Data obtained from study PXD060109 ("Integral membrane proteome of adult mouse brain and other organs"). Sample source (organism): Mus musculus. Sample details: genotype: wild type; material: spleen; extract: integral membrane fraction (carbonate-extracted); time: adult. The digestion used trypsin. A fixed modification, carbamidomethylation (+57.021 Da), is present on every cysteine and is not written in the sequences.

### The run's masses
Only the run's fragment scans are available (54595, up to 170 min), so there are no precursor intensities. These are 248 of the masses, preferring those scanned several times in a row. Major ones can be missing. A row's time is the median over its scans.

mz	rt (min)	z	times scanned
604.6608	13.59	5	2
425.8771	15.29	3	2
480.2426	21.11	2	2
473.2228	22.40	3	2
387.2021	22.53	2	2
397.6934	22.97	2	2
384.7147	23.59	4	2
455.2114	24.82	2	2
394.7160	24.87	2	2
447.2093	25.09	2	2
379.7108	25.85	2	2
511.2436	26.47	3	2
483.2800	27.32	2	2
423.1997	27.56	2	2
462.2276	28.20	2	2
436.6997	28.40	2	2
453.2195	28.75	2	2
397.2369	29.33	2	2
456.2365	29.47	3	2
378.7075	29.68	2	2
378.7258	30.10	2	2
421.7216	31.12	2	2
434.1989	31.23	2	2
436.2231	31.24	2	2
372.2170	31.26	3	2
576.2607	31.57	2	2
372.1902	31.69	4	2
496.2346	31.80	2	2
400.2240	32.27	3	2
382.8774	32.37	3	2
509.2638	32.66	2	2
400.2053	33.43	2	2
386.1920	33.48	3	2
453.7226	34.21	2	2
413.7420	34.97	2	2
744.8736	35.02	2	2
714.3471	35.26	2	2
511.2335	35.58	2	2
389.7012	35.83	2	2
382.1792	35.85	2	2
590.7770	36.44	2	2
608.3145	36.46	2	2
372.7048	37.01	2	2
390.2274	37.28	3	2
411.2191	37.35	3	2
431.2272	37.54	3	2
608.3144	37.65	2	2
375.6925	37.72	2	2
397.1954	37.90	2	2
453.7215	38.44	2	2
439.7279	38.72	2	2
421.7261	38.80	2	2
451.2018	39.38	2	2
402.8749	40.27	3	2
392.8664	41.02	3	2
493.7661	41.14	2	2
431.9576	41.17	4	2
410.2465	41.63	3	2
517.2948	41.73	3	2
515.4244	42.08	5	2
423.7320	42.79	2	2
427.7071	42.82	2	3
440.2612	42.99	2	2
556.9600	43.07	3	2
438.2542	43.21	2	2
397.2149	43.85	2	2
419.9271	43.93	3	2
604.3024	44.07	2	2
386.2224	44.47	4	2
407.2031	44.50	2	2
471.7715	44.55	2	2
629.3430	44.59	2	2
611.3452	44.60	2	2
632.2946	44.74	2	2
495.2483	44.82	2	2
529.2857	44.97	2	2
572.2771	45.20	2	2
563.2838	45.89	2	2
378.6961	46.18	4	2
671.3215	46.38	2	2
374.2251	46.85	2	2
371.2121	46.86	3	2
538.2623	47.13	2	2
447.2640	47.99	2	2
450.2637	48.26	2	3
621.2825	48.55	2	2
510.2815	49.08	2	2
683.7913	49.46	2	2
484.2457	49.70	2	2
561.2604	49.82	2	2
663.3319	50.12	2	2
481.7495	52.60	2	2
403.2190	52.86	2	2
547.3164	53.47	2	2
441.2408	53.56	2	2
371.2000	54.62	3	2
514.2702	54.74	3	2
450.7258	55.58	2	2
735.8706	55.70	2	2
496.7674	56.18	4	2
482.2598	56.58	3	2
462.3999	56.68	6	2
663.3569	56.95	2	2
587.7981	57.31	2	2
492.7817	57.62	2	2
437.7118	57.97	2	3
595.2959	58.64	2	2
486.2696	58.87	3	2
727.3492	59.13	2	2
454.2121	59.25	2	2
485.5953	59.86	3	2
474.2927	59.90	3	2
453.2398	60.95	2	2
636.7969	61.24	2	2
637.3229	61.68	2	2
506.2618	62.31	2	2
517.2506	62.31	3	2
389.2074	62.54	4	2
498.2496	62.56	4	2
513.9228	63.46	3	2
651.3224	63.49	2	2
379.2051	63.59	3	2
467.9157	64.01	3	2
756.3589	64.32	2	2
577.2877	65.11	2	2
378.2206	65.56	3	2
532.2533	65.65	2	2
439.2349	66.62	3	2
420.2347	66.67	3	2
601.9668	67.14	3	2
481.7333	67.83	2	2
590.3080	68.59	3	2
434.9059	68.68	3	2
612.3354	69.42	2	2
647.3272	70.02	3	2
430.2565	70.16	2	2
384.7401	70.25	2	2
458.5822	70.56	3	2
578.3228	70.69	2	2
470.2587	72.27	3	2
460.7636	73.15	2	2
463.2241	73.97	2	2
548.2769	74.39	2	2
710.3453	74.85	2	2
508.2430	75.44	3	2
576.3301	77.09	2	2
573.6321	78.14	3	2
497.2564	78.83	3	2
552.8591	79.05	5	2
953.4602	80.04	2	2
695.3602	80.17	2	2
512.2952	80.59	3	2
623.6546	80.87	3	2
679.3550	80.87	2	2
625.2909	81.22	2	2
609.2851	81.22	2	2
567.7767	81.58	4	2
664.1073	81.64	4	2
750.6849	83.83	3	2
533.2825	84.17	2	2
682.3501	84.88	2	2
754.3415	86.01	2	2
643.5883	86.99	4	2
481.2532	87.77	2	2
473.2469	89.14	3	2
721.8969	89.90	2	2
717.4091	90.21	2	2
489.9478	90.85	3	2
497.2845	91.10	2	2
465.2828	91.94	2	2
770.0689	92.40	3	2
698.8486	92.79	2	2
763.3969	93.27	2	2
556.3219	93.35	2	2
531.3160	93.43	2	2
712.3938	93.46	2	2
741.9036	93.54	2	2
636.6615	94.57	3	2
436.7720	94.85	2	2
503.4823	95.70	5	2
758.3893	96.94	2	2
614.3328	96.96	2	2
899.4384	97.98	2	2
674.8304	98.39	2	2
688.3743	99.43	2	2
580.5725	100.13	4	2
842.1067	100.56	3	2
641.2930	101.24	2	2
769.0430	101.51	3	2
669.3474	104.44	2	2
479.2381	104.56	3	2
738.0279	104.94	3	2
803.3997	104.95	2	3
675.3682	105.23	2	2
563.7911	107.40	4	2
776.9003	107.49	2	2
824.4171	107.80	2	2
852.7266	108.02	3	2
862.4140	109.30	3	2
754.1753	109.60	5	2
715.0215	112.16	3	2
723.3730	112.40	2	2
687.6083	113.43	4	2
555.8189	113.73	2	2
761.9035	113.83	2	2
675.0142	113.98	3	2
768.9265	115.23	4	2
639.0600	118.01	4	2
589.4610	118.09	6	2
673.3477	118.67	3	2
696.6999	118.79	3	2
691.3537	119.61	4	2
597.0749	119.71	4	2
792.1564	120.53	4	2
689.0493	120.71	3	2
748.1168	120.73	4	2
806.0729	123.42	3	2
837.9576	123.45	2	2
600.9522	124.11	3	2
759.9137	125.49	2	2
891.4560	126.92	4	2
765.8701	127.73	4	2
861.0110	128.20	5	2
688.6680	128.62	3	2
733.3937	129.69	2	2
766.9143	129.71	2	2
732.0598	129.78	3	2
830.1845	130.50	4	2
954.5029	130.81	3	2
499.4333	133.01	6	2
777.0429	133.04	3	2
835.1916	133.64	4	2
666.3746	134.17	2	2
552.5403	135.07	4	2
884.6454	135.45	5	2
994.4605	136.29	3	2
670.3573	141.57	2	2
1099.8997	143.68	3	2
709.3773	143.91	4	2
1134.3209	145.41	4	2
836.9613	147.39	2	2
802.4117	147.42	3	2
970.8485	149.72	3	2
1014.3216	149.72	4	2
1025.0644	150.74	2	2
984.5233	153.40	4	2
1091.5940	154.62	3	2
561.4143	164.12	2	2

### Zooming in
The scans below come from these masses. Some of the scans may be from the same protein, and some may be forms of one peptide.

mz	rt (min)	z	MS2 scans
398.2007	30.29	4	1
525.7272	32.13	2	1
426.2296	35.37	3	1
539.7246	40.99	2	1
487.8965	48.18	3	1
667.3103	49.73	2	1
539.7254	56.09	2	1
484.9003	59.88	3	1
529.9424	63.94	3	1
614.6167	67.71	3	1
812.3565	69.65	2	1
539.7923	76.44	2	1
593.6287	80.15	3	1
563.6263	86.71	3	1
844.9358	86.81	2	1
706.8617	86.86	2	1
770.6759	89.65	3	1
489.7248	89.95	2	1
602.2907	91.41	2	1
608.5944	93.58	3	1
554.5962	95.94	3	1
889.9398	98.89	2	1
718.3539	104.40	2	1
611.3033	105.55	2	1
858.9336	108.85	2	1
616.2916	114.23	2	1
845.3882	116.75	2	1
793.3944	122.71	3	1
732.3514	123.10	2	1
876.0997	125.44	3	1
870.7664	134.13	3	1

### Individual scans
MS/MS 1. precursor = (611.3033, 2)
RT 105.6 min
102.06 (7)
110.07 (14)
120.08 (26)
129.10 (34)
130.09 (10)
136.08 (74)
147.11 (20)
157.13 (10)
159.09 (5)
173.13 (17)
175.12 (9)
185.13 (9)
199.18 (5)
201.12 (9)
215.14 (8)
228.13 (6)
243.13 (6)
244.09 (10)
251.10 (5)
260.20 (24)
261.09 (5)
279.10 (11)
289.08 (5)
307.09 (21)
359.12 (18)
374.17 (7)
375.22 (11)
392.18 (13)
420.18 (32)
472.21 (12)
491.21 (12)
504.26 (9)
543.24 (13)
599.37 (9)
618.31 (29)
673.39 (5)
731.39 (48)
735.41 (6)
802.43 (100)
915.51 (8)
Ions assigned: 147.11 is y1, 260.20 is y2, 375.22 is y3, 504.26 is y4, 618.31 is y5, 731.39 is y6, 802.43 is y7, 915.51 is y8, 307.09 is b2, 420.18 is b3, 491.21 is b4, 129.10 is y1-H2O, 130.09 is y1-NH3, 289.08 is b2-H2O, 279.10 is a2, 392.18 is a3, 157.13 is int IA-CO, 185.13 is int IA, 228.13 is int LN, 244.09 is int NE, 359.12 is int NED, 472.21 is int LNED, 102.06 is Imm-E, 136.08 is Imm-Y
Putative IDs:
1) (fo)-DYIALNEDLK (favoured)
2) (fo)-DYLALNEDLK (outside chance)
These differ only by I and L, which have the same mass.

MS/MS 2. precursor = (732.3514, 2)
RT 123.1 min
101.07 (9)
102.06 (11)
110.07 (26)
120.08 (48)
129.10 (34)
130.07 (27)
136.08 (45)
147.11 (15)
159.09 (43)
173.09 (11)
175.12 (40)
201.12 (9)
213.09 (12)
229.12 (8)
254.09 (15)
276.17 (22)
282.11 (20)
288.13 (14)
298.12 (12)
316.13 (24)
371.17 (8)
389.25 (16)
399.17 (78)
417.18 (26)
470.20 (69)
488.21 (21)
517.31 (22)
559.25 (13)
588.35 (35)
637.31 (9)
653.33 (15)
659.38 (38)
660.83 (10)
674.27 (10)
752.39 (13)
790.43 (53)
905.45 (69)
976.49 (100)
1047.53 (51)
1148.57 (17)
Ions assigned: 175.12 is y1, 276.17 is y2, 389.25 is y3, 517.31 is y4, 588.35 is y5, 659.38 is y6, 790.43 is y7, 905.45 is y8, 976.49 is y9, 1047.53 is y10, 1148.57 is y11, 316.13 is b2, 417.18 is b3, 488.21 is b4, 559.25 is b5, 298.12 is b2-H2O, 399.17 is b3-H2O, 470.20 is b4-H2O, 102.06 is a1, 288.13 is a2, 173.09 is int TA, 101.07 is Imm-Q, 159.09 is Imm-W
Putative IDs:
1) (fo)-TWTAADMAAQITR (probable)

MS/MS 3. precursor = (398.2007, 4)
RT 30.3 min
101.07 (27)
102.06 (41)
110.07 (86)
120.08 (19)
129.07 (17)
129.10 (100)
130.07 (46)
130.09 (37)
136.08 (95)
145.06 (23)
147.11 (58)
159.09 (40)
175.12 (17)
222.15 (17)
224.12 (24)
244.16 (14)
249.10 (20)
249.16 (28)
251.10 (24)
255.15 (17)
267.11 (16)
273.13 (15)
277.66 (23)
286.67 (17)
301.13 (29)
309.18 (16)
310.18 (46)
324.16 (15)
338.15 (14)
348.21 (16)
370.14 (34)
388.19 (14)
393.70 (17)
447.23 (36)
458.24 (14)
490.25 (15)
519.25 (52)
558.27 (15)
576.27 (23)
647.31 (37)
Ions assigned: 147.11 is y1, 310.18 is y2, 447.23 is y3, 224.12 is y3(2+), 576.27 is y4, 647.31 is y5, 324.16 is y5(2+), 388.19 is y7(2+), 129.10 is y1-H2O, 130.09 is y1-NH3, 558.27 is y4-H2O, 393.70 is parent-H2O(4+), 129.07 is int GA, 145.06 is int SG, 249.10 is int EH-H2O, 267.11 is int EH, 273.13 is int HY-CO, 301.13 is int HY, 338.15 is int AEH, 101.07 is Imm-Q, 102.06 is Imm-E, 110.07 is Imm-H, 136.08 is Imm-Y, 159.09 is Imm-W
Putative IDs:
1) RKWEQSGAAEHYK (secure)

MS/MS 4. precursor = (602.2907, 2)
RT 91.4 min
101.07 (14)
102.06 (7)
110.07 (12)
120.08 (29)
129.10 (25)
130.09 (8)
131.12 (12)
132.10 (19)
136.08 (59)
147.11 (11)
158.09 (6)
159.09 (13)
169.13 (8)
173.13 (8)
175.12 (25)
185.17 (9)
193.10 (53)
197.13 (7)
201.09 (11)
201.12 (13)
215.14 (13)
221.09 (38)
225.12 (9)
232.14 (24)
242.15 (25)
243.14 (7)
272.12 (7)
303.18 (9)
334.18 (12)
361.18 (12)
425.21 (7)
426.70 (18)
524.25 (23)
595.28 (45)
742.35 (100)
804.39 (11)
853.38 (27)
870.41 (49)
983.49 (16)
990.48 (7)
Ions assigned: 175.12 is y1, 232.14 is y2, 361.18 is y3, 524.25 is y4, 595.28 is y5, 742.35 is y6, 870.41 is y7, 983.49 is y8, 221.09 is b2, 334.18 is b3, 158.09 is y1-NH3, 853.38 is y7-NH3, 426.70 is y7-H2O(2+), 193.10 is a2, 242.15 is int LQ, 101.07 is Imm-Q, 102.06 is Imm-E, 120.08 is Imm-F, 136.08 is Imm-Y
Putative IDs:
1) GYLQFAYEGR (secure)

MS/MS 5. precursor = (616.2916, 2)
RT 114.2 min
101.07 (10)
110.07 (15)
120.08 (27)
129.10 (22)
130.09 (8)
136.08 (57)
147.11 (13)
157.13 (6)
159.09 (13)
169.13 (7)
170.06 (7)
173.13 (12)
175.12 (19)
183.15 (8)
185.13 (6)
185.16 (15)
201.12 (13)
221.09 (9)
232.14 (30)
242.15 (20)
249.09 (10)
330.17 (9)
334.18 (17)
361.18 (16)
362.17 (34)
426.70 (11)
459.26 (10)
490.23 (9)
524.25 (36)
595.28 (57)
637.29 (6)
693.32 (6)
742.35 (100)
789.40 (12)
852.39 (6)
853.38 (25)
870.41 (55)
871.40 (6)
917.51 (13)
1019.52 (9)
Compared with scan 4, the neutral mass is about 28.00 Da heavier. The peaks in common include that scan's y1, y2, y3, y4, y5, y6 and y7. Moved by the same mass: that scan's b2 to 249.09, b3 to 362.17.
Ions assigned: 175.12 is y1, 232.14 is y2, 361.18 is y3, 524.25 is y4, 595.28 is y5, 742.35 is y6, 870.41 is y7, 249.09 is b2, 362.17 is b3, 490.23 is b4, 637.29 is b5, 871.40 is b7, 426.70 is y7-H2O(2+), 853.38 is b7-H2O, 221.09 is a2, 334.18 is a3, 242.15 is int LQ, 101.07 is Imm-Q, 120.08 is Imm-F, 136.08 is Imm-Y
Putative IDs:
1) (fo)-GYLQFAYEGR (probable)

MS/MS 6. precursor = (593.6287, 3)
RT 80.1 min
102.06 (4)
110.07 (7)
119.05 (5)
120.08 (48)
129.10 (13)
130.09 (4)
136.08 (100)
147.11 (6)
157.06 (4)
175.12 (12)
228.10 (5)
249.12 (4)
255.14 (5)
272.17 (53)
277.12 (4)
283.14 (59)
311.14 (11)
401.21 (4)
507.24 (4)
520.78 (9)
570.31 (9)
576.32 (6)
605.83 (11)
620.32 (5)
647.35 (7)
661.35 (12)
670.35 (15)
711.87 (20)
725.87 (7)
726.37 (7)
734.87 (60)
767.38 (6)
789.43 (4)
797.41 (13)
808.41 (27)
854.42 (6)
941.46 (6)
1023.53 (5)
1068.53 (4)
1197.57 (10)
Ions assigned: 175.12 is y1, 272.17 is y2, 401.21 is y3, 797.41 is y7, 520.78 is y9(2+), 570.31 is y10(2+), 605.83 is y11(2+), 670.35 is y12(2+), 734.87 is y13(2+), 808.41 is y14(2+), 311.14 is b2, 255.14 is y2-NH3, 1023.53 is y9-NH3, 661.35 is y12-H2O(2+), 725.87 is y13-H2O(2+), 726.37 is y13-NH3(2+), 283.14 is a2, 249.12 is int FE-CO, 277.12 is int FE, 102.06 is Imm-E, 120.08 is Imm-F, 136.08 is Imm-Y
Putative IDs:
1) YFET(fo)AVSRPGLEEPR (probable)

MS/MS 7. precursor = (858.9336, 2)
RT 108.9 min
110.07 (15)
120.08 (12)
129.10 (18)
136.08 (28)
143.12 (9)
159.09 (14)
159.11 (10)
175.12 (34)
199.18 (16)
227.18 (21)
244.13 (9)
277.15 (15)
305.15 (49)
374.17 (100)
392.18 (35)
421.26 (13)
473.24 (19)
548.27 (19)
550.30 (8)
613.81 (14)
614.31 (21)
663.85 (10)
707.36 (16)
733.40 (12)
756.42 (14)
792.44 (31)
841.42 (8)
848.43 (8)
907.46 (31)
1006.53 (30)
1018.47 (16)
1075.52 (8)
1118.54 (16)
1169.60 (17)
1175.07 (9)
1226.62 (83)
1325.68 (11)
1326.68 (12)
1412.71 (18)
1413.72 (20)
Ions assigned: 175.12 is y1, 421.26 is y3, 550.30 is y4, 792.44 is y6, 907.46 is y7, 1006.53 is y8, 1169.60 is y9, 1226.62 is y10, 613.81 is y10(2+), 1325.68 is y11, 1412.71 is y12, 305.15 is b2, 392.18 is b3, 548.27 is b5, 374.17 is b3-H2O, 473.24 is b4-H2O, 277.15 is a2, 244.13 is int SVG, 120.08 is Imm-F, 136.08 is Imm-Y, 614.31 is y10(2+)+i, 1326.68 is y11+i, 1413.72 is y12+i
Putative IDs:
1) (fo)-YISVGYVDNKEFVR (probable)

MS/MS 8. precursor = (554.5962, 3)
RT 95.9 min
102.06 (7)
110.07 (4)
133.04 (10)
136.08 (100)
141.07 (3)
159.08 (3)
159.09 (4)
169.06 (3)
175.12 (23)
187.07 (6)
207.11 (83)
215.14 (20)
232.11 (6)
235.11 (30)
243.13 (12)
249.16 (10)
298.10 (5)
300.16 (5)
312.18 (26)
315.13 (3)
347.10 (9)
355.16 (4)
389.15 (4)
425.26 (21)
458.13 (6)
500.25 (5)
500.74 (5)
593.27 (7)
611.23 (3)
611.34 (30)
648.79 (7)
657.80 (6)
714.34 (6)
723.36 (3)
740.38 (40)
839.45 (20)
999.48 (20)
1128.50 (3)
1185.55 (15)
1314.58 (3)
Ions assigned: 175.12 is y1, 312.18 is y2, 425.26 is y3, 611.34 is y4, 740.38 is y5, 839.45 is y6, 999.48 is y7, 500.25 is y7(2+), 1185.55 is y9, 593.27 is y9(2+), 1314.58 is y10, 657.80 is y10(2+), 714.34 is y11(2+), 235.11 is b2, 723.36 is y5-NH3, 648.79 is y10-H2O(2+), 207.11 is a2, 159.08 is int EG-CO, 169.06 is int EG-H2O, 187.07 is int EG, 215.14 is int LE-CO, 243.13 is int LE, 300.16 is int LEG, 347.10 is int GEC, 389.15 is int ECV, 102.06 is Imm-E, 110.07 is Imm-H, 133.04 is Imm-C(cam), 136.08 is Imm-Y, 159.09 is Imm-W
Putative IDs:
1) AYLEGECVEWLHR (secure)

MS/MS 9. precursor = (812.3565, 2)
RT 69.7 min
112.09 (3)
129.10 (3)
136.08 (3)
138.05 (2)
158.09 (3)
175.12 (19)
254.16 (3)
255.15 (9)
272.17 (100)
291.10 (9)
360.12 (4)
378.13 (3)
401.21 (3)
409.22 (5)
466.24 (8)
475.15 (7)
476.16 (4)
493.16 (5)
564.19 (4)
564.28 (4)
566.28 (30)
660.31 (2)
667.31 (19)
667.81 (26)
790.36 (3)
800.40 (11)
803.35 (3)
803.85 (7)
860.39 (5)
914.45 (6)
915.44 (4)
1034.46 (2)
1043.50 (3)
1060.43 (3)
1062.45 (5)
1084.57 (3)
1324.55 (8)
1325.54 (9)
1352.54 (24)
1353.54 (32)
Ions assigned: 175.12 is y1, 272.17 is y2, 401.21 is y3, 564.28 is y4, 409.22 is y6(2+), 466.24 is y7(2+), 566.28 is y9(2+), 667.31 is y11(2+), 291.10 is b2, 378.13 is b3, 493.16 is b4, 564.19 is b5, 1060.43 is b9, 1352.54 is b11, 158.09 is y1-NH3, 254.16 is y2-H2O, 255.15 is y2-NH3, 800.40 is y6-NH3, 914.45 is y7-NH3, 1043.50 is y8-NH3, 360.12 is b3-H2O, 475.15 is b4-H2O, 1324.55 is a11, 803.35 is parent-H2O(2+), 112.09 is Imm-R-NH3, 136.08 is Imm-Y, 667.81 is y11(2+)+i, 1325.54 is a11+i, 1353.54 is b11+i
Putative IDs:
1) (fo)-FDSDAENPRYEPR (probable)

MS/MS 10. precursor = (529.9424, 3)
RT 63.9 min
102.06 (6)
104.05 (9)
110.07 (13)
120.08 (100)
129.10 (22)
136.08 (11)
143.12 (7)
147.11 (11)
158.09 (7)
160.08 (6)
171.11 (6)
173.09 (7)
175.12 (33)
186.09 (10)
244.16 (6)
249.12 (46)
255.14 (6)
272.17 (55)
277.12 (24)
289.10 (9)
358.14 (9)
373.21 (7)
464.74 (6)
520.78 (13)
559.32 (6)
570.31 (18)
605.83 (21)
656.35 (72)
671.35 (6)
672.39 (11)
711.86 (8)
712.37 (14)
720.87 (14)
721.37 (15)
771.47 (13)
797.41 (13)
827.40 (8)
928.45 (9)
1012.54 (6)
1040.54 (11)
Relative to scan 6, the neutral mass is about 191.06 Da lighter. Shared peaks include that scan's y1, y2, y7, y9(2+), y10(2+) and y11(2+).
Ions assigned: 175.12 is y1, 272.17 is y2, 797.41 is y7, 1040.54 is y9, 520.78 is y9(2+), 570.31 is y10(2+), 605.83 is y11(2+), 656.35 is y12(2+), 720.87 is y13(2+), 277.12 is b2, 158.09 is y1-NH3, 255.14 is y2-NH3, 711.86 is y13-H2O(2+), 928.45 is b9-NH3, 249.12 is a2, 143.12 is int AV-CO, 171.11 is int AV, 173.09 is int TA, 102.06 is Imm-E, 120.08 is Imm-F, 721.37 is y13(2+)+i
Putative IDs:
1) FETAVSRPGLEEPR (secure)

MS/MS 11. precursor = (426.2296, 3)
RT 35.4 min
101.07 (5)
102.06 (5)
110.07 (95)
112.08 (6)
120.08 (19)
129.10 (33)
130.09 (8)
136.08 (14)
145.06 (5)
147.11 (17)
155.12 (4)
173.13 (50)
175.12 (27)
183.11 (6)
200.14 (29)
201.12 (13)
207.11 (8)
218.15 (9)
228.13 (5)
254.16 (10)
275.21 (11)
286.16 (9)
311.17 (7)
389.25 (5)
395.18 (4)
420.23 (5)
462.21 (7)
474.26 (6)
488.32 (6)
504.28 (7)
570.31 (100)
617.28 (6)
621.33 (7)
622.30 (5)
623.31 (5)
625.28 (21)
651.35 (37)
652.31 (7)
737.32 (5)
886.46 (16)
Ions assigned: 175.12 is y1, 389.25 is y3, 488.32 is y4, 886.46 is y8, 570.31 is y10(2+), 395.18 is b7(2+), 420.23 is parent-H2O(3+), 102.06 is Imm-E, 110.07 is Imm-H
Putative IDs:
1) HPRPEGDVTLR (secure)

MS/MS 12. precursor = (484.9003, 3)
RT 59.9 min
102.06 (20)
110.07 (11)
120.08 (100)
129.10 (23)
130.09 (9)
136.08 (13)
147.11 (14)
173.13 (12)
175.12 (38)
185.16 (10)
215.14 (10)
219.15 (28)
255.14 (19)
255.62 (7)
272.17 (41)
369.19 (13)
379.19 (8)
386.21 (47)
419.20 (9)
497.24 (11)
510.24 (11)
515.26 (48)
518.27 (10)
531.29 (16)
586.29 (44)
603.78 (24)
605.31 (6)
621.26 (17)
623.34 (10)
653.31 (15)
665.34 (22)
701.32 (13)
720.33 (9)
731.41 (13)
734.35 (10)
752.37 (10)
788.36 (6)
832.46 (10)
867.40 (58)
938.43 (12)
Ions assigned: 175.12 is y1, 272.17 is y2, 386.21 is y3, 515.26 is y4, 586.29 is y5, 701.32 is y6, 788.36 is y7, 603.78 is y10(2+), 653.31 is y11(2+), 665.34 is b5, 752.37 is b6, 867.40 is b7, 938.43 is b8, 255.14 is y2-NH3, 369.19 is y3-NH3, 497.24 is y4-H2O, 734.35 is b6-H2O, 219.15 is a2, 419.20 is int RFD, 518.27 is int VRFD, 102.06 is Imm-E, 120.08 is Imm-F
Putative IDs:
1) FVRFDSDAENPR (secure)

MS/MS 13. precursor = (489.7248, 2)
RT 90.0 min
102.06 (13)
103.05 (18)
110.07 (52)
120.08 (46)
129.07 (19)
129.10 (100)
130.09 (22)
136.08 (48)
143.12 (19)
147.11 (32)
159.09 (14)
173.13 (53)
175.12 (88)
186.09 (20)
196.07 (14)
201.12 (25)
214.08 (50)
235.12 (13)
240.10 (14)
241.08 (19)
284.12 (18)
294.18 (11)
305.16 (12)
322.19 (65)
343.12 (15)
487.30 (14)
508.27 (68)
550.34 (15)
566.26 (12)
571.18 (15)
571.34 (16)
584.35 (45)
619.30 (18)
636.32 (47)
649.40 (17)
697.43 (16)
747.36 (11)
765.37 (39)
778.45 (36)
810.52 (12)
Ions assigned: 175.12 is y1, 322.19 is y2, 508.27 is y3, 636.32 is y4, 765.37 is y5, 214.08 is b2, 343.12 is b3, 305.16 is y2-NH3, 619.30 is y4-NH3, 747.36 is y5-H2O, 196.07 is b2-H2O, 186.09 is a2, 102.06 is Imm-E, 120.08 is Imm-F, 159.09 is Imm-W
Putative IDs:
1) (fo)-GQEQWFR (probable)

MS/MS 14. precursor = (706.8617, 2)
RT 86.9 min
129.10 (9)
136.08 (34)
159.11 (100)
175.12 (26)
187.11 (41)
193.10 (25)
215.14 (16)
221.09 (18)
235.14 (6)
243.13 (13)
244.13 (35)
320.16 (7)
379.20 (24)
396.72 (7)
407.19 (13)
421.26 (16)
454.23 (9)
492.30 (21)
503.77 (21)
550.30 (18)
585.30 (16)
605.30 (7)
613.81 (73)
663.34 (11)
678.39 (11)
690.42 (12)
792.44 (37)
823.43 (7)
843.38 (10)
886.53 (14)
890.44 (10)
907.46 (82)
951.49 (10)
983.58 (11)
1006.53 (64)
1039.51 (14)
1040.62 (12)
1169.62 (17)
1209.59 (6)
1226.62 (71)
Relative to scan 7, this peptide measures about 304.14 Da lighter. Shared peaks include that scan's y1, y3, y4, y6, y7, y8, y10 and y10(2+). Shifted by that mass: that scan's b5 to 244.13 (b3 here).
Ions assigned: 175.12 is y1, 421.26 is y3, 550.30 is y4, 678.39 is y5, 792.44 is y6, 396.72 is y6(2+), 907.46 is y7, 454.23 is y7(2+), 1006.53 is y8, 503.77 is y8(2+), 585.30 is y9(2+), 1226.62 is y10, 613.81 is y10(2+), 663.34 is y11(2+), 187.11 is b2, 244.13 is b3, 407.19 is b4, 890.44 is y7-NH3, 1209.59 is y10-NH3, 605.30 is y10-NH3(2+), 159.11 is a2, 379.20 is a4, 193.10 is int GY-CO, 221.09 is int GY, 320.16 is int VGY, 136.08 is Imm-Y
Putative IDs:
1) SVGYVDNKEFVR (secure)

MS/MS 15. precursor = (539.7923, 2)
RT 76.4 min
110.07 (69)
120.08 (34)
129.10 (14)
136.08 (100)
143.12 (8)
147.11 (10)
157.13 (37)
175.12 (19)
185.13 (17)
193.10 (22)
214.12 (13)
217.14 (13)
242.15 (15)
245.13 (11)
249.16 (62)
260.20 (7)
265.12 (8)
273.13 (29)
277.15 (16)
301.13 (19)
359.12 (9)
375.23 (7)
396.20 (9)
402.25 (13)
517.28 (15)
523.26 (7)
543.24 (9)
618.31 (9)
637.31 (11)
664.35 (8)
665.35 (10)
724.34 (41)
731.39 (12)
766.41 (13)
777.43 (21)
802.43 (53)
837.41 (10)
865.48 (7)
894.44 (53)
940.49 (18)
Ions assigned: 147.11 is y1, 260.20 is y2, 375.23 is y3, 618.31 is y5, 731.39 is y6, 802.43 is y7, 277.15 is b2, 129.10 is y1-H2O, 249.16 is a2, 359.12 is int NED, 136.08 is Imm-Y
Putative IDs:
1) YIALNEDLK (favoured)
2) YLALNEDLK (outside chance)
These differ only by I and L, which have the same mass.

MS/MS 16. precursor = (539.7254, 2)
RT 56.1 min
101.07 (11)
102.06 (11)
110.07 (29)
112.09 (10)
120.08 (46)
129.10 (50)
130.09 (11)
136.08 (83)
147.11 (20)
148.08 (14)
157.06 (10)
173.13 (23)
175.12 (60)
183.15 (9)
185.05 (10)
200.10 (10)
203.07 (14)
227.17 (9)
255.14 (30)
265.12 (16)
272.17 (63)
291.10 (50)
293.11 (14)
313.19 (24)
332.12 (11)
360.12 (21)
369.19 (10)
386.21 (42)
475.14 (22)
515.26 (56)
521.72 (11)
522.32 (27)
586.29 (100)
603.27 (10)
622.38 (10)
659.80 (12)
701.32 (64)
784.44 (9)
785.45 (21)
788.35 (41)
Against scan 9, this peptide measures about 545.26 Da lighter. Recurring here: that scan's b2, y1 and y2.
Ions assigned: 175.12 is y1, 272.17 is y2, 386.21 is y3, 515.26 is y4, 586.29 is y5, 701.32 is y6, 788.35 is y7, 291.10 is b2, 255.14 is y2-NH3, 369.19 is y3-NH3, 360.12 is b3-H2O, 475.14 is b4-H2O, 148.08 is a1, 185.05 is int DS-H2O, 203.07 is int DS, 102.06 is Imm-E, 112.09 is Imm-R-NH3, 120.08 is Imm-F
Putative IDs:
1) (fo)-FDSDAENPR (probable)

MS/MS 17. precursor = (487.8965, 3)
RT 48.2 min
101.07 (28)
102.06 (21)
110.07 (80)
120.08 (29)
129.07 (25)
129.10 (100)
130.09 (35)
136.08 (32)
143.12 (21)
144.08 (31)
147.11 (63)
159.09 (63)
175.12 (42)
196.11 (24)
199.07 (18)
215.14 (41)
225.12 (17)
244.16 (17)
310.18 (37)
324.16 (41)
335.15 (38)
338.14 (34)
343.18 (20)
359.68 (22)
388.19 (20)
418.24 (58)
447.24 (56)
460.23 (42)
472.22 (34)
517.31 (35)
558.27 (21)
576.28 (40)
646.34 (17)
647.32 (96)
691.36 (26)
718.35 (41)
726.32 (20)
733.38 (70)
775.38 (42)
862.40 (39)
Compared with scan 3, this peptide measures about 128.11 Da lighter. The peaks in common include scan 3's y1, y2, y3, y4, y5, y5(2+) and y7(2+).
Ions assigned: 147.11 is y1, 310.18 is y2, 447.24 is y3, 576.28 is y4, 647.32 is y5, 324.16 is y5(2+), 718.35 is y6, 359.68 is y6(2+), 775.38 is y7, 388.19 is y7(2+), 862.40 is y8, 343.18 is b2, 472.22 is b3, 130.09 is y1-NH3, 558.27 is y4-H2O, 335.15 is b5-H2O(2+), 726.32 is b6-H2O, 129.10 is a1, 129.07 is int GA, 338.14 is int AEH, 101.07 is Imm-Q, 102.06 is Imm-E, 110.07 is Imm-H, 136.08 is Imm-Y, 159.09 is Imm-W
Putative IDs:
1) (fo)-KWEQSGAAEHYK (favoured)
2) K(fo)WEQSGAAEHYK (outside chance)
The site of the modification is ambiguous.

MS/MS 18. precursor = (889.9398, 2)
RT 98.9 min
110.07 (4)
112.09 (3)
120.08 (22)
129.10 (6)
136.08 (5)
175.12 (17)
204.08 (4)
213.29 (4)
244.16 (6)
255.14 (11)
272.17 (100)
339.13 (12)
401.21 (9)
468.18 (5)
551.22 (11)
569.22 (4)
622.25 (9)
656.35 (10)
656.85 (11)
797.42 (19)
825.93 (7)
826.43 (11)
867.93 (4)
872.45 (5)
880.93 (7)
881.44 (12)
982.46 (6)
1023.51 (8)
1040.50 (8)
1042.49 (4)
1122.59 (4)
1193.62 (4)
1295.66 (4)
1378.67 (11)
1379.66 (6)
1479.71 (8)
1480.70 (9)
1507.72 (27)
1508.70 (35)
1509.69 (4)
The same neutral mass as scan 6, at another charge, but 19 min later. A modification may sit on another residue here, which would move the fragments between the two sites. Shared peaks include that scan's y1, y2, y3 and y7.
Ions assigned: 175.12 is y1, 272.17 is y2, 401.21 is y3, 797.42 is y7, 656.35 is y12(2+), 339.13 is b2, 468.18 is b3, 569.22 is b4, 982.46 is b8, 1378.67 is b12, 1507.72 is b13, 255.14 is y2-NH3, 1023.51 is y9-NH3, 1122.59 is y10-NH3, 1193.62 is y11-NH3, 551.22 is b4-H2O, 622.25 is b5-H2O, 1479.71 is a13, 880.93 is parent-H2O(2+), 881.44 is parent-NH3(2+), 112.09 is Imm-R-NH3, 120.08 is Imm-F, 136.08 is Imm-Y, 656.85 is y12(2+)+i, 1480.70 is a13+i
Putative IDs:
1) (fo)-YFETAVSRPGLEEPR (probable)

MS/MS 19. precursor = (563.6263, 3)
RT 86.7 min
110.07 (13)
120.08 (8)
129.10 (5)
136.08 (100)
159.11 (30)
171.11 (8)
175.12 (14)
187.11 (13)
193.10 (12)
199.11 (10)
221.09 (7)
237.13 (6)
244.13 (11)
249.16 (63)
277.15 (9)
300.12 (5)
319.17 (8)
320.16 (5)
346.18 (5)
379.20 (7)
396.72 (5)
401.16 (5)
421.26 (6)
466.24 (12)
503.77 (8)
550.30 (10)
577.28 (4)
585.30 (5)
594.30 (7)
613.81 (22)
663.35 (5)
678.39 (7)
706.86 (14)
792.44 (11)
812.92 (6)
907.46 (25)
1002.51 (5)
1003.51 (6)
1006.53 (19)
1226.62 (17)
Against scan 7, this peptide measures about 28.00 Da lighter. Recurring here: that scan's y1, y3, y4, y6, y7, y8, y10 and y10(2+). Shifted by that mass: that scan's b2 to 277.15.
Ions assigned: 175.12 is y1, 421.26 is y3, 550.30 is y4, 678.39 is y5, 792.44 is y6, 396.72 is y6(2+), 907.46 is y7, 1006.53 is y8, 503.77 is y8(2+), 585.30 is y9(2+), 1226.62 is y10, 613.81 is y10(2+), 663.35 is y11(2+), 706.86 is y12(2+), 277.15 is b2, 346.18 is b3-H2O, 249.16 is a2, 159.11 is int SV-CO, 187.11 is int SV, 193.10 is int GY-CO, 221.09 is int GY, 244.13 is int SVG, 320.16 is int VGY, 120.08 is Imm-F, 136.08 is Imm-Y
Putative IDs:
1) YISVGYVDNKEFVR (secure)

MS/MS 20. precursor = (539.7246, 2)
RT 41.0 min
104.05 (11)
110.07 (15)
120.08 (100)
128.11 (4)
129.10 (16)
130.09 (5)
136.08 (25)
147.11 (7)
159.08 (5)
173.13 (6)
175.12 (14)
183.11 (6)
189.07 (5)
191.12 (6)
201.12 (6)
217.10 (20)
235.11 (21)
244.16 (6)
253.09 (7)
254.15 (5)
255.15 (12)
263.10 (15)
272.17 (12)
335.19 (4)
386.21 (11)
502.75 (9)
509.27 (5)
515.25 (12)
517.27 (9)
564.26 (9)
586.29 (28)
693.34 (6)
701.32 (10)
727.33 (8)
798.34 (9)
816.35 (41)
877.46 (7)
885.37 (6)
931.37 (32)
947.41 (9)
The same precursor as scan 16, but 15 min earlier. A modification may sit on another residue here, which would move the fragments between the two sites. Recurring here: that scan's y1, y2, y3, y4, y5 and y6.
Ions assigned: 175.12 is y1, 272.17 is y2, 386.21 is y3, 515.25 is y4, 586.29 is y5, 701.32 is y6, 816.35 is y7, 931.37 is y8, 263.10 is b2, 255.15 is y2-NH3, 798.34 is y7-H2O, 235.11 is a2, 120.08 is Imm-F
Putative IDs:
1) FDS(fo)DAENPR (probable)

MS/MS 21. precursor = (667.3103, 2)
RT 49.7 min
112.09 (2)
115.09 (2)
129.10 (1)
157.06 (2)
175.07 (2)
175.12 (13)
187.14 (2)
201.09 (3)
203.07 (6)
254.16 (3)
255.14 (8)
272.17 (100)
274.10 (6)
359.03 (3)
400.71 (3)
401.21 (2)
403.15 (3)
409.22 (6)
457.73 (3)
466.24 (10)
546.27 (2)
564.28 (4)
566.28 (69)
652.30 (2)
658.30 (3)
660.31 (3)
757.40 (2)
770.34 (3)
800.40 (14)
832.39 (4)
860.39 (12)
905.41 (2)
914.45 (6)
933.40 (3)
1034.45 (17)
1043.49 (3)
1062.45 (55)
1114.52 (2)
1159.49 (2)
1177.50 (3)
Relative to scan 9, this peptide measures about 290.09 Da lighter. Recurring here: scan 9's y1, y2, y3, y4, y6(2+), y7(2+) and y9(2+). Moved by the same mass: scan 9's b4 to 203.07 (b2 here), b5 to 274.10 (b3 here), b9 to 770.34 (b7 here), b11 to 1062.45 (b9 here).
Ions assigned: 175.12 is y1, 272.17 is y2, 401.21 is y3, 564.28 is y4, 409.22 is y6(2+), 466.24 is y7(2+), 566.28 is y9(2+), 203.07 is b2, 274.10 is b3, 403.15 is b4, 770.34 is b7, 933.40 is b8, 1062.45 is b9, 1159.49 is b10, 254.16 is y2-H2O, 255.14 is y2-NH3, 546.27 is y4-H2O, 800.40 is y6-NH3, 400.71 is y6-NH3(2+), 914.45 is y7-NH3, 457.73 is y7-NH3(2+), 1043.49 is y8-NH3, 1114.52 is y9-NH3, 175.07 is a2, 905.41 is a8, 1034.45 is a9, 658.30 is parent-H2O(2+), 201.09 is int AE, 112.09 is Imm-R-NH3
Putative IDs:
1) SDAENPRYEPR (secure)

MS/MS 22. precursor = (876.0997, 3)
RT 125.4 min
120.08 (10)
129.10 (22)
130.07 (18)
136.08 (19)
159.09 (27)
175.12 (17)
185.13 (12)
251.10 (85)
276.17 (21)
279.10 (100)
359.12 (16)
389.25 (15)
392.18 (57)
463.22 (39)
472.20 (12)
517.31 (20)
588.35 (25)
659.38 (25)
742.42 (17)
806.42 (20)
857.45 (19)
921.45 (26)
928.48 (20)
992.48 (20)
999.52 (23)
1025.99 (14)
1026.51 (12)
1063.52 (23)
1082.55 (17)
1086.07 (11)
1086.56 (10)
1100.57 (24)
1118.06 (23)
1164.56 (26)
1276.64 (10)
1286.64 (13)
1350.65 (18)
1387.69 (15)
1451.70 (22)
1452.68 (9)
Relative to scan 2, the neutral mass is about 1162.59 Da heavier. Recurring here: that scan's y1, y2, y3, y4, y5 and y6.
Ions assigned: 175.12 is y1, 276.17 is y2, 389.25 is y3, 517.31 is y4, 588.35 is y5, 659.38 is y6, 806.42 is y7, 921.45 is y8, 992.48 is y9, 1063.52 is y10, 1164.56 is y11, 1350.65 is y12, 1451.70 is y13, 1025.99 is y18(2+), 1082.55 is y19(2+), 1118.06 is y20(2+), 279.10 is b2, 392.18 is b3, 463.22 is b4, 1276.64 is b11, 742.42 is y7-CH4SO, 857.45 is y8-CH4SO, 928.48 is y9-CH4SO, 999.52 is y10-CH4SO, 1100.57 is y11-CH4SO, 1286.64 is y12-CH4SO, 1387.69 is y13-CH4SO, 251.10 is a2, 185.13 is int IA, 359.12 is int NED, 472.20 is int LNED, 136.08 is Imm-Y, 159.09 is Imm-W
Putative IDs:
1) DYIALNEDLKTWTAADM(ox)AAQITR (favoured)
2) DYLALNEDLKTWTAADM(ox)AAQITR (outside chance)
These differ only by I and L, which have the same mass.

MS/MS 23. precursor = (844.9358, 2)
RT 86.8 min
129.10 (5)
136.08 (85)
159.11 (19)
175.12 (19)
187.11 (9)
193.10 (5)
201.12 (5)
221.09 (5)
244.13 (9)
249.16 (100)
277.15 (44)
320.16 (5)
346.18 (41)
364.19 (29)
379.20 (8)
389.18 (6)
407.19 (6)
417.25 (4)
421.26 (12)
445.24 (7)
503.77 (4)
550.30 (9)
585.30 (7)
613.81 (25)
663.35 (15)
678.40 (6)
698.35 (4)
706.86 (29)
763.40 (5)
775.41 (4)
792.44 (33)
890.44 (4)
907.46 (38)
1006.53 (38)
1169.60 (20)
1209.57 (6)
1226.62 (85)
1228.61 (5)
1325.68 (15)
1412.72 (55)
The same neutral mass as scan 19, in a different charge state and at about the same time. Recurring here: scan 19's y7, y8, y8(2+), y9(2+), y10, y10(2+), y11(2+) and y12(2+).
Ions assigned: 175.12 is y1, 421.26 is y3, 550.30 is y4, 678.40 is y5, 792.44 is y6, 907.46 is y7, 1006.53 is y8, 503.77 is y8(2+), 1169.60 is y9, 585.30 is y9(2+), 1226.62 is y10, 613.81 is y10(2+), 1325.68 is y11, 663.35 is y11(2+), 1412.72 is y12, 706.86 is y12(2+), 763.40 is y13(2+), 277.15 is b2, 364.19 is b3, 775.41 is y6-NH3, 890.44 is y7-NH3, 698.35 is y12-NH3(2+), 346.18 is b3-H2O, 445.24 is b4-H2O, 249.16 is a2, 159.11 is int SV-CO, 187.11 is int SV, 193.10 is int GY-CO, 201.12 is int IS, 221.09 is int GY, 244.13 is int SVG, 320.16 is int VGY, 407.19 is int SVGY, 136.08 is Imm-Y
Putative IDs:
1) YISVGYVDNKEFVR (secure)

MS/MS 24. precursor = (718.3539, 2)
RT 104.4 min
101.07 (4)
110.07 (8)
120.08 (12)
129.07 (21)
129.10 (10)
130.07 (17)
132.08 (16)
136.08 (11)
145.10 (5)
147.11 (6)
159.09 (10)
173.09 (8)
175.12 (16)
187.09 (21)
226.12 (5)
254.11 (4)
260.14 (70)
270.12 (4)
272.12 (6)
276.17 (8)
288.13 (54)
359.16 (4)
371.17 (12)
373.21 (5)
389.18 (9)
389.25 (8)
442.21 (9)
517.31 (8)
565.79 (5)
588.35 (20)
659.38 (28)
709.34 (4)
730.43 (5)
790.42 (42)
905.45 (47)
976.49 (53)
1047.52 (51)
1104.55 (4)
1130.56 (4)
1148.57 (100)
Against scan 2, this peptide measures about 28.00 Da lighter. Recurring here: that scan's y4, y5, y6, y7, y8, y9, y10 and y11. Moved by the same mass: that scan's b2 to 288.13, b3 to 389.18.
Ions assigned: 175.12 is y1, 276.17 is y2, 389.25 is y3, 517.31 is y4, 588.35 is y5, 659.38 is y6, 790.42 is y7, 905.45 is y8, 976.49 is y9, 1047.52 is y10, 1148.57 is y11, 288.13 is b2, 389.18 is b3, 1130.56 is y11-H2O, 565.79 is y11-H2O(2+), 270.12 is b2-H2O, 371.17 is b3-H2O, 442.21 is b4-H2O, 260.14 is a2, 709.34 is parent-H2O(2+), 145.10 is int TA-CO, 173.09 is int TA, 359.16 is int TAAD, 101.07 is Imm-Q, 159.09 is Imm-W
Putative IDs:
1) TWTAADMAAQITR (secure)

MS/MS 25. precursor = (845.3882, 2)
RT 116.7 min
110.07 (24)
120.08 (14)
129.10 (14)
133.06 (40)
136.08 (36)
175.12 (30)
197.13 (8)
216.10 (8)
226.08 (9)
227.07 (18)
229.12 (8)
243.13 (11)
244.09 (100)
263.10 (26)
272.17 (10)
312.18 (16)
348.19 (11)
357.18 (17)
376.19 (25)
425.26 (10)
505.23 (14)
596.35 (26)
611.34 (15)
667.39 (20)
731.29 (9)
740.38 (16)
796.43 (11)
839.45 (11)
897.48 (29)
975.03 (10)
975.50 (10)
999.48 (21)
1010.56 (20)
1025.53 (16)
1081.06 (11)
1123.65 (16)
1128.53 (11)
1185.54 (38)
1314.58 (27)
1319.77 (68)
Compared with scan 8, the neutral mass is about 28.00 Da heavier. The peaks in common include that scan's y1, y3, y4, y5, y6, y7, y9 and y10. Shifted by that mass: scan 8's b2 to 263.10.
Ions assigned: 175.12 is y1, 425.26 is y3, 611.34 is y4, 740.38 is y5, 839.45 is y6, 999.48 is y7, 1128.53 is y8, 1185.54 is y9, 1314.58 is y10, 263.10 is b2, 376.19 is b3, 505.23 is b4, 348.19 is a3, 110.07 is Imm-H, 136.08 is Imm-Y
Putative IDs:
1) (fo)-AYLEGECVEWLHR (probable)

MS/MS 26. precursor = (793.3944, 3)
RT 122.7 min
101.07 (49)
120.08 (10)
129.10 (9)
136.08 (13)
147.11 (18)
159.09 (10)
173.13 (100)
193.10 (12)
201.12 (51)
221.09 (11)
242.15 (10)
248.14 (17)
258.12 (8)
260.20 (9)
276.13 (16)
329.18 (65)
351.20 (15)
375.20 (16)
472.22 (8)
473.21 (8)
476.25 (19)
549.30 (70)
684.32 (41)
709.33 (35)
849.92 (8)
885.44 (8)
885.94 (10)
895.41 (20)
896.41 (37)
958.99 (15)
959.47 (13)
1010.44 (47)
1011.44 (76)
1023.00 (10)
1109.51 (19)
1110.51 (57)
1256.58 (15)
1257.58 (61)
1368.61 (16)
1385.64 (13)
Ions assigned: 147.11 is y1, 260.20 is y2, 849.92 is y14(2+), 885.44 is y15(2+), 958.99 is y16(2+), 1023.00 is y17(2+), 221.09 is b2, 129.10 is y1-H2O, 1011.44 is b9-H2O, 193.10 is a2, 101.07 is Imm-Q, 120.08 is Imm-F, 136.08 is Imm-Y, 885.94 is y15(2+)+i
Putative IDs:
1) GYLQFAYEGRDYIALNEDLK (probable)

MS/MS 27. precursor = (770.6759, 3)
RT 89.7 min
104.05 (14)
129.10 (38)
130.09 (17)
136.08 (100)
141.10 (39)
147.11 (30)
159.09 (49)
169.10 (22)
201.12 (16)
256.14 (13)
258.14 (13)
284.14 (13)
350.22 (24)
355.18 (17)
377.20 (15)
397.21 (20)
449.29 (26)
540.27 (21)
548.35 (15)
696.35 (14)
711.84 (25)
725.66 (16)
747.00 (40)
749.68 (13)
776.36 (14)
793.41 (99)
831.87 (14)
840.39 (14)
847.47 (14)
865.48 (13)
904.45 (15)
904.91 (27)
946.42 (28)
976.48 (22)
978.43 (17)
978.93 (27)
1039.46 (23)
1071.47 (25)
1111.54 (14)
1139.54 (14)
Ions assigned: 147.11 is y1, 976.48 is y7, 1139.54 is y8, 711.84 is y11(2+), 776.36 is y12(2+), 840.39 is y13(2+), 904.91 is y14(2+), 978.43 is y15(2+), 1071.47 is y16(2+), 747.00 is y17(3+), 169.10 is b2, 355.18 is b3, 129.10 is y1-H2O, 130.09 is y1-NH3, 258.14 is y2-NH3, 831.87 is y13-NH3(2+), 946.42 is y15-CH4SO(2+), 1039.46 is y16-CH4SO(2+), 141.10 is a2, 104.05 is Imm-M, 136.08 is Imm-Y, 159.09 is Imm-W, 978.93 is y15(2+)+i
Putative IDs:
1) APWM(ox)EQEGPEYWERETQK (secure)
Further peaks fit a co-eluting peptide: VIHVVTSEMDNYEPGVYTEK (3+, m/z 770.70): 350.22 is b3, 449.29 is b4, 540.27 is y4, 548.35 is b5, 696.35 is y6, 793.41 is y7, 865.48 is b8

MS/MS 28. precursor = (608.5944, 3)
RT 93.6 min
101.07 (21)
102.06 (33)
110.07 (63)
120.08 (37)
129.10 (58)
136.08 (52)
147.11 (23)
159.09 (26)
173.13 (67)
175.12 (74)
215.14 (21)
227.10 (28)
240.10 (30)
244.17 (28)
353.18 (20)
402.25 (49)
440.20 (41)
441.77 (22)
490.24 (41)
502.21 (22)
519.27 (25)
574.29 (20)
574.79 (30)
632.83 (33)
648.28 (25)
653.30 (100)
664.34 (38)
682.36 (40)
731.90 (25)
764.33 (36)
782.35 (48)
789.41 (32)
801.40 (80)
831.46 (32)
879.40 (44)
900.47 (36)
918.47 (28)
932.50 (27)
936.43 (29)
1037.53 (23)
Ions assigned: 175.12 is y1, 490.24 is y3, 653.30 is y4, 782.35 is y5, 879.40 is y6, 440.20 is y6(2+), 936.43 is y7, 502.21 is b4, 764.33 is y5-H2O, 101.07 is Imm-Q, 102.06 is Imm-E, 136.08 is Imm-Y, 159.09 is Imm-W
Putative IDs:
1) SPWMEQEGPEYWER (favoured)
2) APWM(ox)EQEGPEYWER (outside chance)
Another sequence also explains some of the peaks.

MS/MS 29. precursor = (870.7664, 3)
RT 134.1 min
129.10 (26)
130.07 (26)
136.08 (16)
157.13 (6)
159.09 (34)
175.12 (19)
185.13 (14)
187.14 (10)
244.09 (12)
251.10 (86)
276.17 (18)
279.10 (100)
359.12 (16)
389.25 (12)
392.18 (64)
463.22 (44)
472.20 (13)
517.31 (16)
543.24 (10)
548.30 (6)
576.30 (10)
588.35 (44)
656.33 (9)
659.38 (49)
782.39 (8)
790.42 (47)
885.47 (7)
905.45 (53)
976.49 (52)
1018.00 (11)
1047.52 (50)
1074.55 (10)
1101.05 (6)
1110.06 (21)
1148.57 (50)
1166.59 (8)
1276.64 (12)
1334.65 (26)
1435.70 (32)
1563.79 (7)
Against scan 24, the neutral mass is about 1174.58 Da heavier. Recurring here: that scan's y3, y4, y5, y6, y7, y8, y9 and y11.
Ions assigned: 175.12 is y1, 276.17 is y2, 389.25 is y3, 517.31 is y4, 588.35 is y5, 659.38 is y6, 790.42 is y7, 905.45 is y8, 976.49 is y9, 1148.57 is y11, 1334.65 is y12, 1435.70 is y13, 1018.00 is y18(2+), 1110.06 is y20(2+), 1166.59 is y21(2+), 279.10 is b2, 392.18 is b3, 463.22 is b4, 576.30 is b5, 1276.64 is b11, 782.39 is b13(2+), 1101.05 is y20-H2O(2+), 251.10 is a2, 548.30 is a5, 157.13 is int IA-CO, 185.13 is int IA, 244.09 is int NE, 472.20 is int LNED, 136.08 is Imm-Y, 159.09 is Imm-W
Putative IDs:
1) DYIALNEDLKTWTAADMAAQITR (favoured)
2) DYLALNEDLKTWTAADMAAQITR (outside chance)
These differ only by I and L, which have the same mass.

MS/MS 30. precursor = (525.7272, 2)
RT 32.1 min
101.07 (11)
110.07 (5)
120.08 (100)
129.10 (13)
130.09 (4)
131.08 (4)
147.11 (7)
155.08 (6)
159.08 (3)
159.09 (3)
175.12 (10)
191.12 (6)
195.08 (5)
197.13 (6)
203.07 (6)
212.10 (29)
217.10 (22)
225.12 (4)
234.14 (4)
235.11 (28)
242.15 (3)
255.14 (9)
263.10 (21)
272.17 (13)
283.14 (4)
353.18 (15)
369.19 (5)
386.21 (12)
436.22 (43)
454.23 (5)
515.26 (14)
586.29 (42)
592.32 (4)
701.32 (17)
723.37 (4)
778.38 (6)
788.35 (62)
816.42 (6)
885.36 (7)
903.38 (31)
Compared with scan 20, the neutral mass is about 27.99 Da lighter. Recurring here: scan 20's b2, y1, y2, y3, y4, y5 and y6. Shifted by that mass: that scan's y7 to 788.35, y8 to 903.38.
Ions assigned: 175.12 is y1, 272.17 is y2, 386.21 is y3, 515.26 is y4, 586.29 is y5, 701.32 is y6, 788.35 is y7, 903.38 is y8, 263.10 is b2, 255.14 is y2-NH3, 369.19 is y3-NH3, 885.36 is y8-H2O, 235.11 is a2, 203.07 is int DS, 212.10 is int NP, 120.08 is Imm-F
Putative IDs:
1) FDSDAENPR (secure)

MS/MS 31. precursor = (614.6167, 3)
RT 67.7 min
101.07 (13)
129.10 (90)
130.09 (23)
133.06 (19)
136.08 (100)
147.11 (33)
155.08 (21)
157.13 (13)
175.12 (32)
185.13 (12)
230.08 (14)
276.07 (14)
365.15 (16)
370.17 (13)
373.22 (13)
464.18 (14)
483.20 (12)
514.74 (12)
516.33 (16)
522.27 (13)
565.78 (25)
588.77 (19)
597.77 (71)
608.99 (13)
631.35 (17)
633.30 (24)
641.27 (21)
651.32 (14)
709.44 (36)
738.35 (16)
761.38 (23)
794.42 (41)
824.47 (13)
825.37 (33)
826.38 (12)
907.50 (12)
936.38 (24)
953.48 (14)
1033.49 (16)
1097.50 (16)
Ions assigned: 175.12 is y1, 522.27 is y4, 651.32 is y5, 738.35 is y6, 825.37 is y7, 1097.50 is y10, 597.77 is y11(2+), 633.30 is y12(2+), 230.08 is b3, 464.18 is b5, 761.38 is y7-CH4SO, 1033.49 is y10-CH4SO, 565.78 is y11-CH4SO(2+), 588.77 is y11-H2O(2+), 370.17 is int PGSQ, 101.07 is Imm-Q, 136.08 is Imm-Y
Putative IDs:
1) GGDYALAPGSQSSEM(ox)SLR (secure)

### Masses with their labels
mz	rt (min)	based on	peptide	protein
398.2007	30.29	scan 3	RKWEQSGAAEHYK	H2-D1
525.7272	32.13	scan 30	FDSDAENPR	H2-D1 (or a close relative)
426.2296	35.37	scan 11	HPRPEGDVTLR	a variant or close relative of H2-D1
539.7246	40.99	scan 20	FDS(fo)DAENPR	H2-D1 (or a close relative)
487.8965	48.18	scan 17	(fo)-KWEQSGAAEHYK (site uncertain)	H2-D1
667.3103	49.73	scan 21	SDAENPRYEPR	H2-D1 (or a close relative)
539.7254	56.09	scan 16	(fo)-FDSDAENPR	H2-D1 (or a close relative)
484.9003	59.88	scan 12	FVRFDSDAENPR	H2-D1 (or a close relative)
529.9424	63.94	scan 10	FETAVSRPGLEEPR	H2-D1
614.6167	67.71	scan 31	GGDYALAPGSQSSEM(ox)SLR	H2-D1 (or a close relative)
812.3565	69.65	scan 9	(fo)-FDSDAENPRYEPR	H2-D1 (or a close relative)
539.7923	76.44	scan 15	YIALNEDLK (I or L uncertain)	H2-D1 (or a close relative)
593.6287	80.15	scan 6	YFET(fo)AVSRPGLEEPR	H2-D1
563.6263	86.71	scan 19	YISVGYVDNKEFVR	H2-D1 (or a close relative)
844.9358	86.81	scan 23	YISVGYVDNKEFVR	H2-D1 (or a close relative)
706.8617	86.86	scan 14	SVGYVDNKEFVR	H2-D1 (or a close relative)
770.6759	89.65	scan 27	APWM(ox)EQEGPEYWERETQK	H2-D1
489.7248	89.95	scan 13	(fo)-GQEQWFR	H2-D1 (or a close relative)
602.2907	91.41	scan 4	GYLQFAYEGR	H2-D1 (or a close relative)
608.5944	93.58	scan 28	SPWMEQEGPEYWER (uncertain)	-
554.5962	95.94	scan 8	AYLEGECVEWLHR	H2-D1 (or a close relative)
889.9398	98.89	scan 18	(fo)-YFETAVSRPGLEEPR	H2-D1
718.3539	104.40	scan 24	TWTAADMAAQITR	H2-D1 (or a close relative)
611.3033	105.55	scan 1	(fo)-DYIALNEDLK (I or L uncertain)	H2-D1 (or a close relative)
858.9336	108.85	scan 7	(fo)-YISVGYVDNKEFVR	H2-D1 (or a close relative)
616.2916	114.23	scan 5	(fo)-GYLQFAYEGR	H2-D1 (or a close relative)
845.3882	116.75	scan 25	(fo)-AYLEGECVEWLHR	H2-D1 (or a close relative)
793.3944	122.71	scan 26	GYLQFAYEGRDYIALNEDLK	H2-D1 (or a close relative)
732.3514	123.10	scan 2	(fo)-TWTAADMAAQITR	H2-D1 (or a close relative)
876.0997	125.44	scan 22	DYIALNEDLKTWTAADM(ox)AAQITR (I or L uncertain)	H2-D1 (or a close relative)
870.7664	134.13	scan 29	DYIALNEDLKTWTAADMAAQITR (I or L uncertain)	H2-D1 (or a close relative)

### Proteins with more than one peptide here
- Scans 1, 2, 3, 4, 5, 6, 7, 8, 9, 10, 11, 12, 13, 14, 15, 16, 17, 18, 19, 20, 21, 22, 23, 24, 25, 26, 27, 29, 30 and 31: 21 peptides of H-2 class I histocompatibility antigen, D-B alpha chain (H2-D1, P01899) or of its close relatives.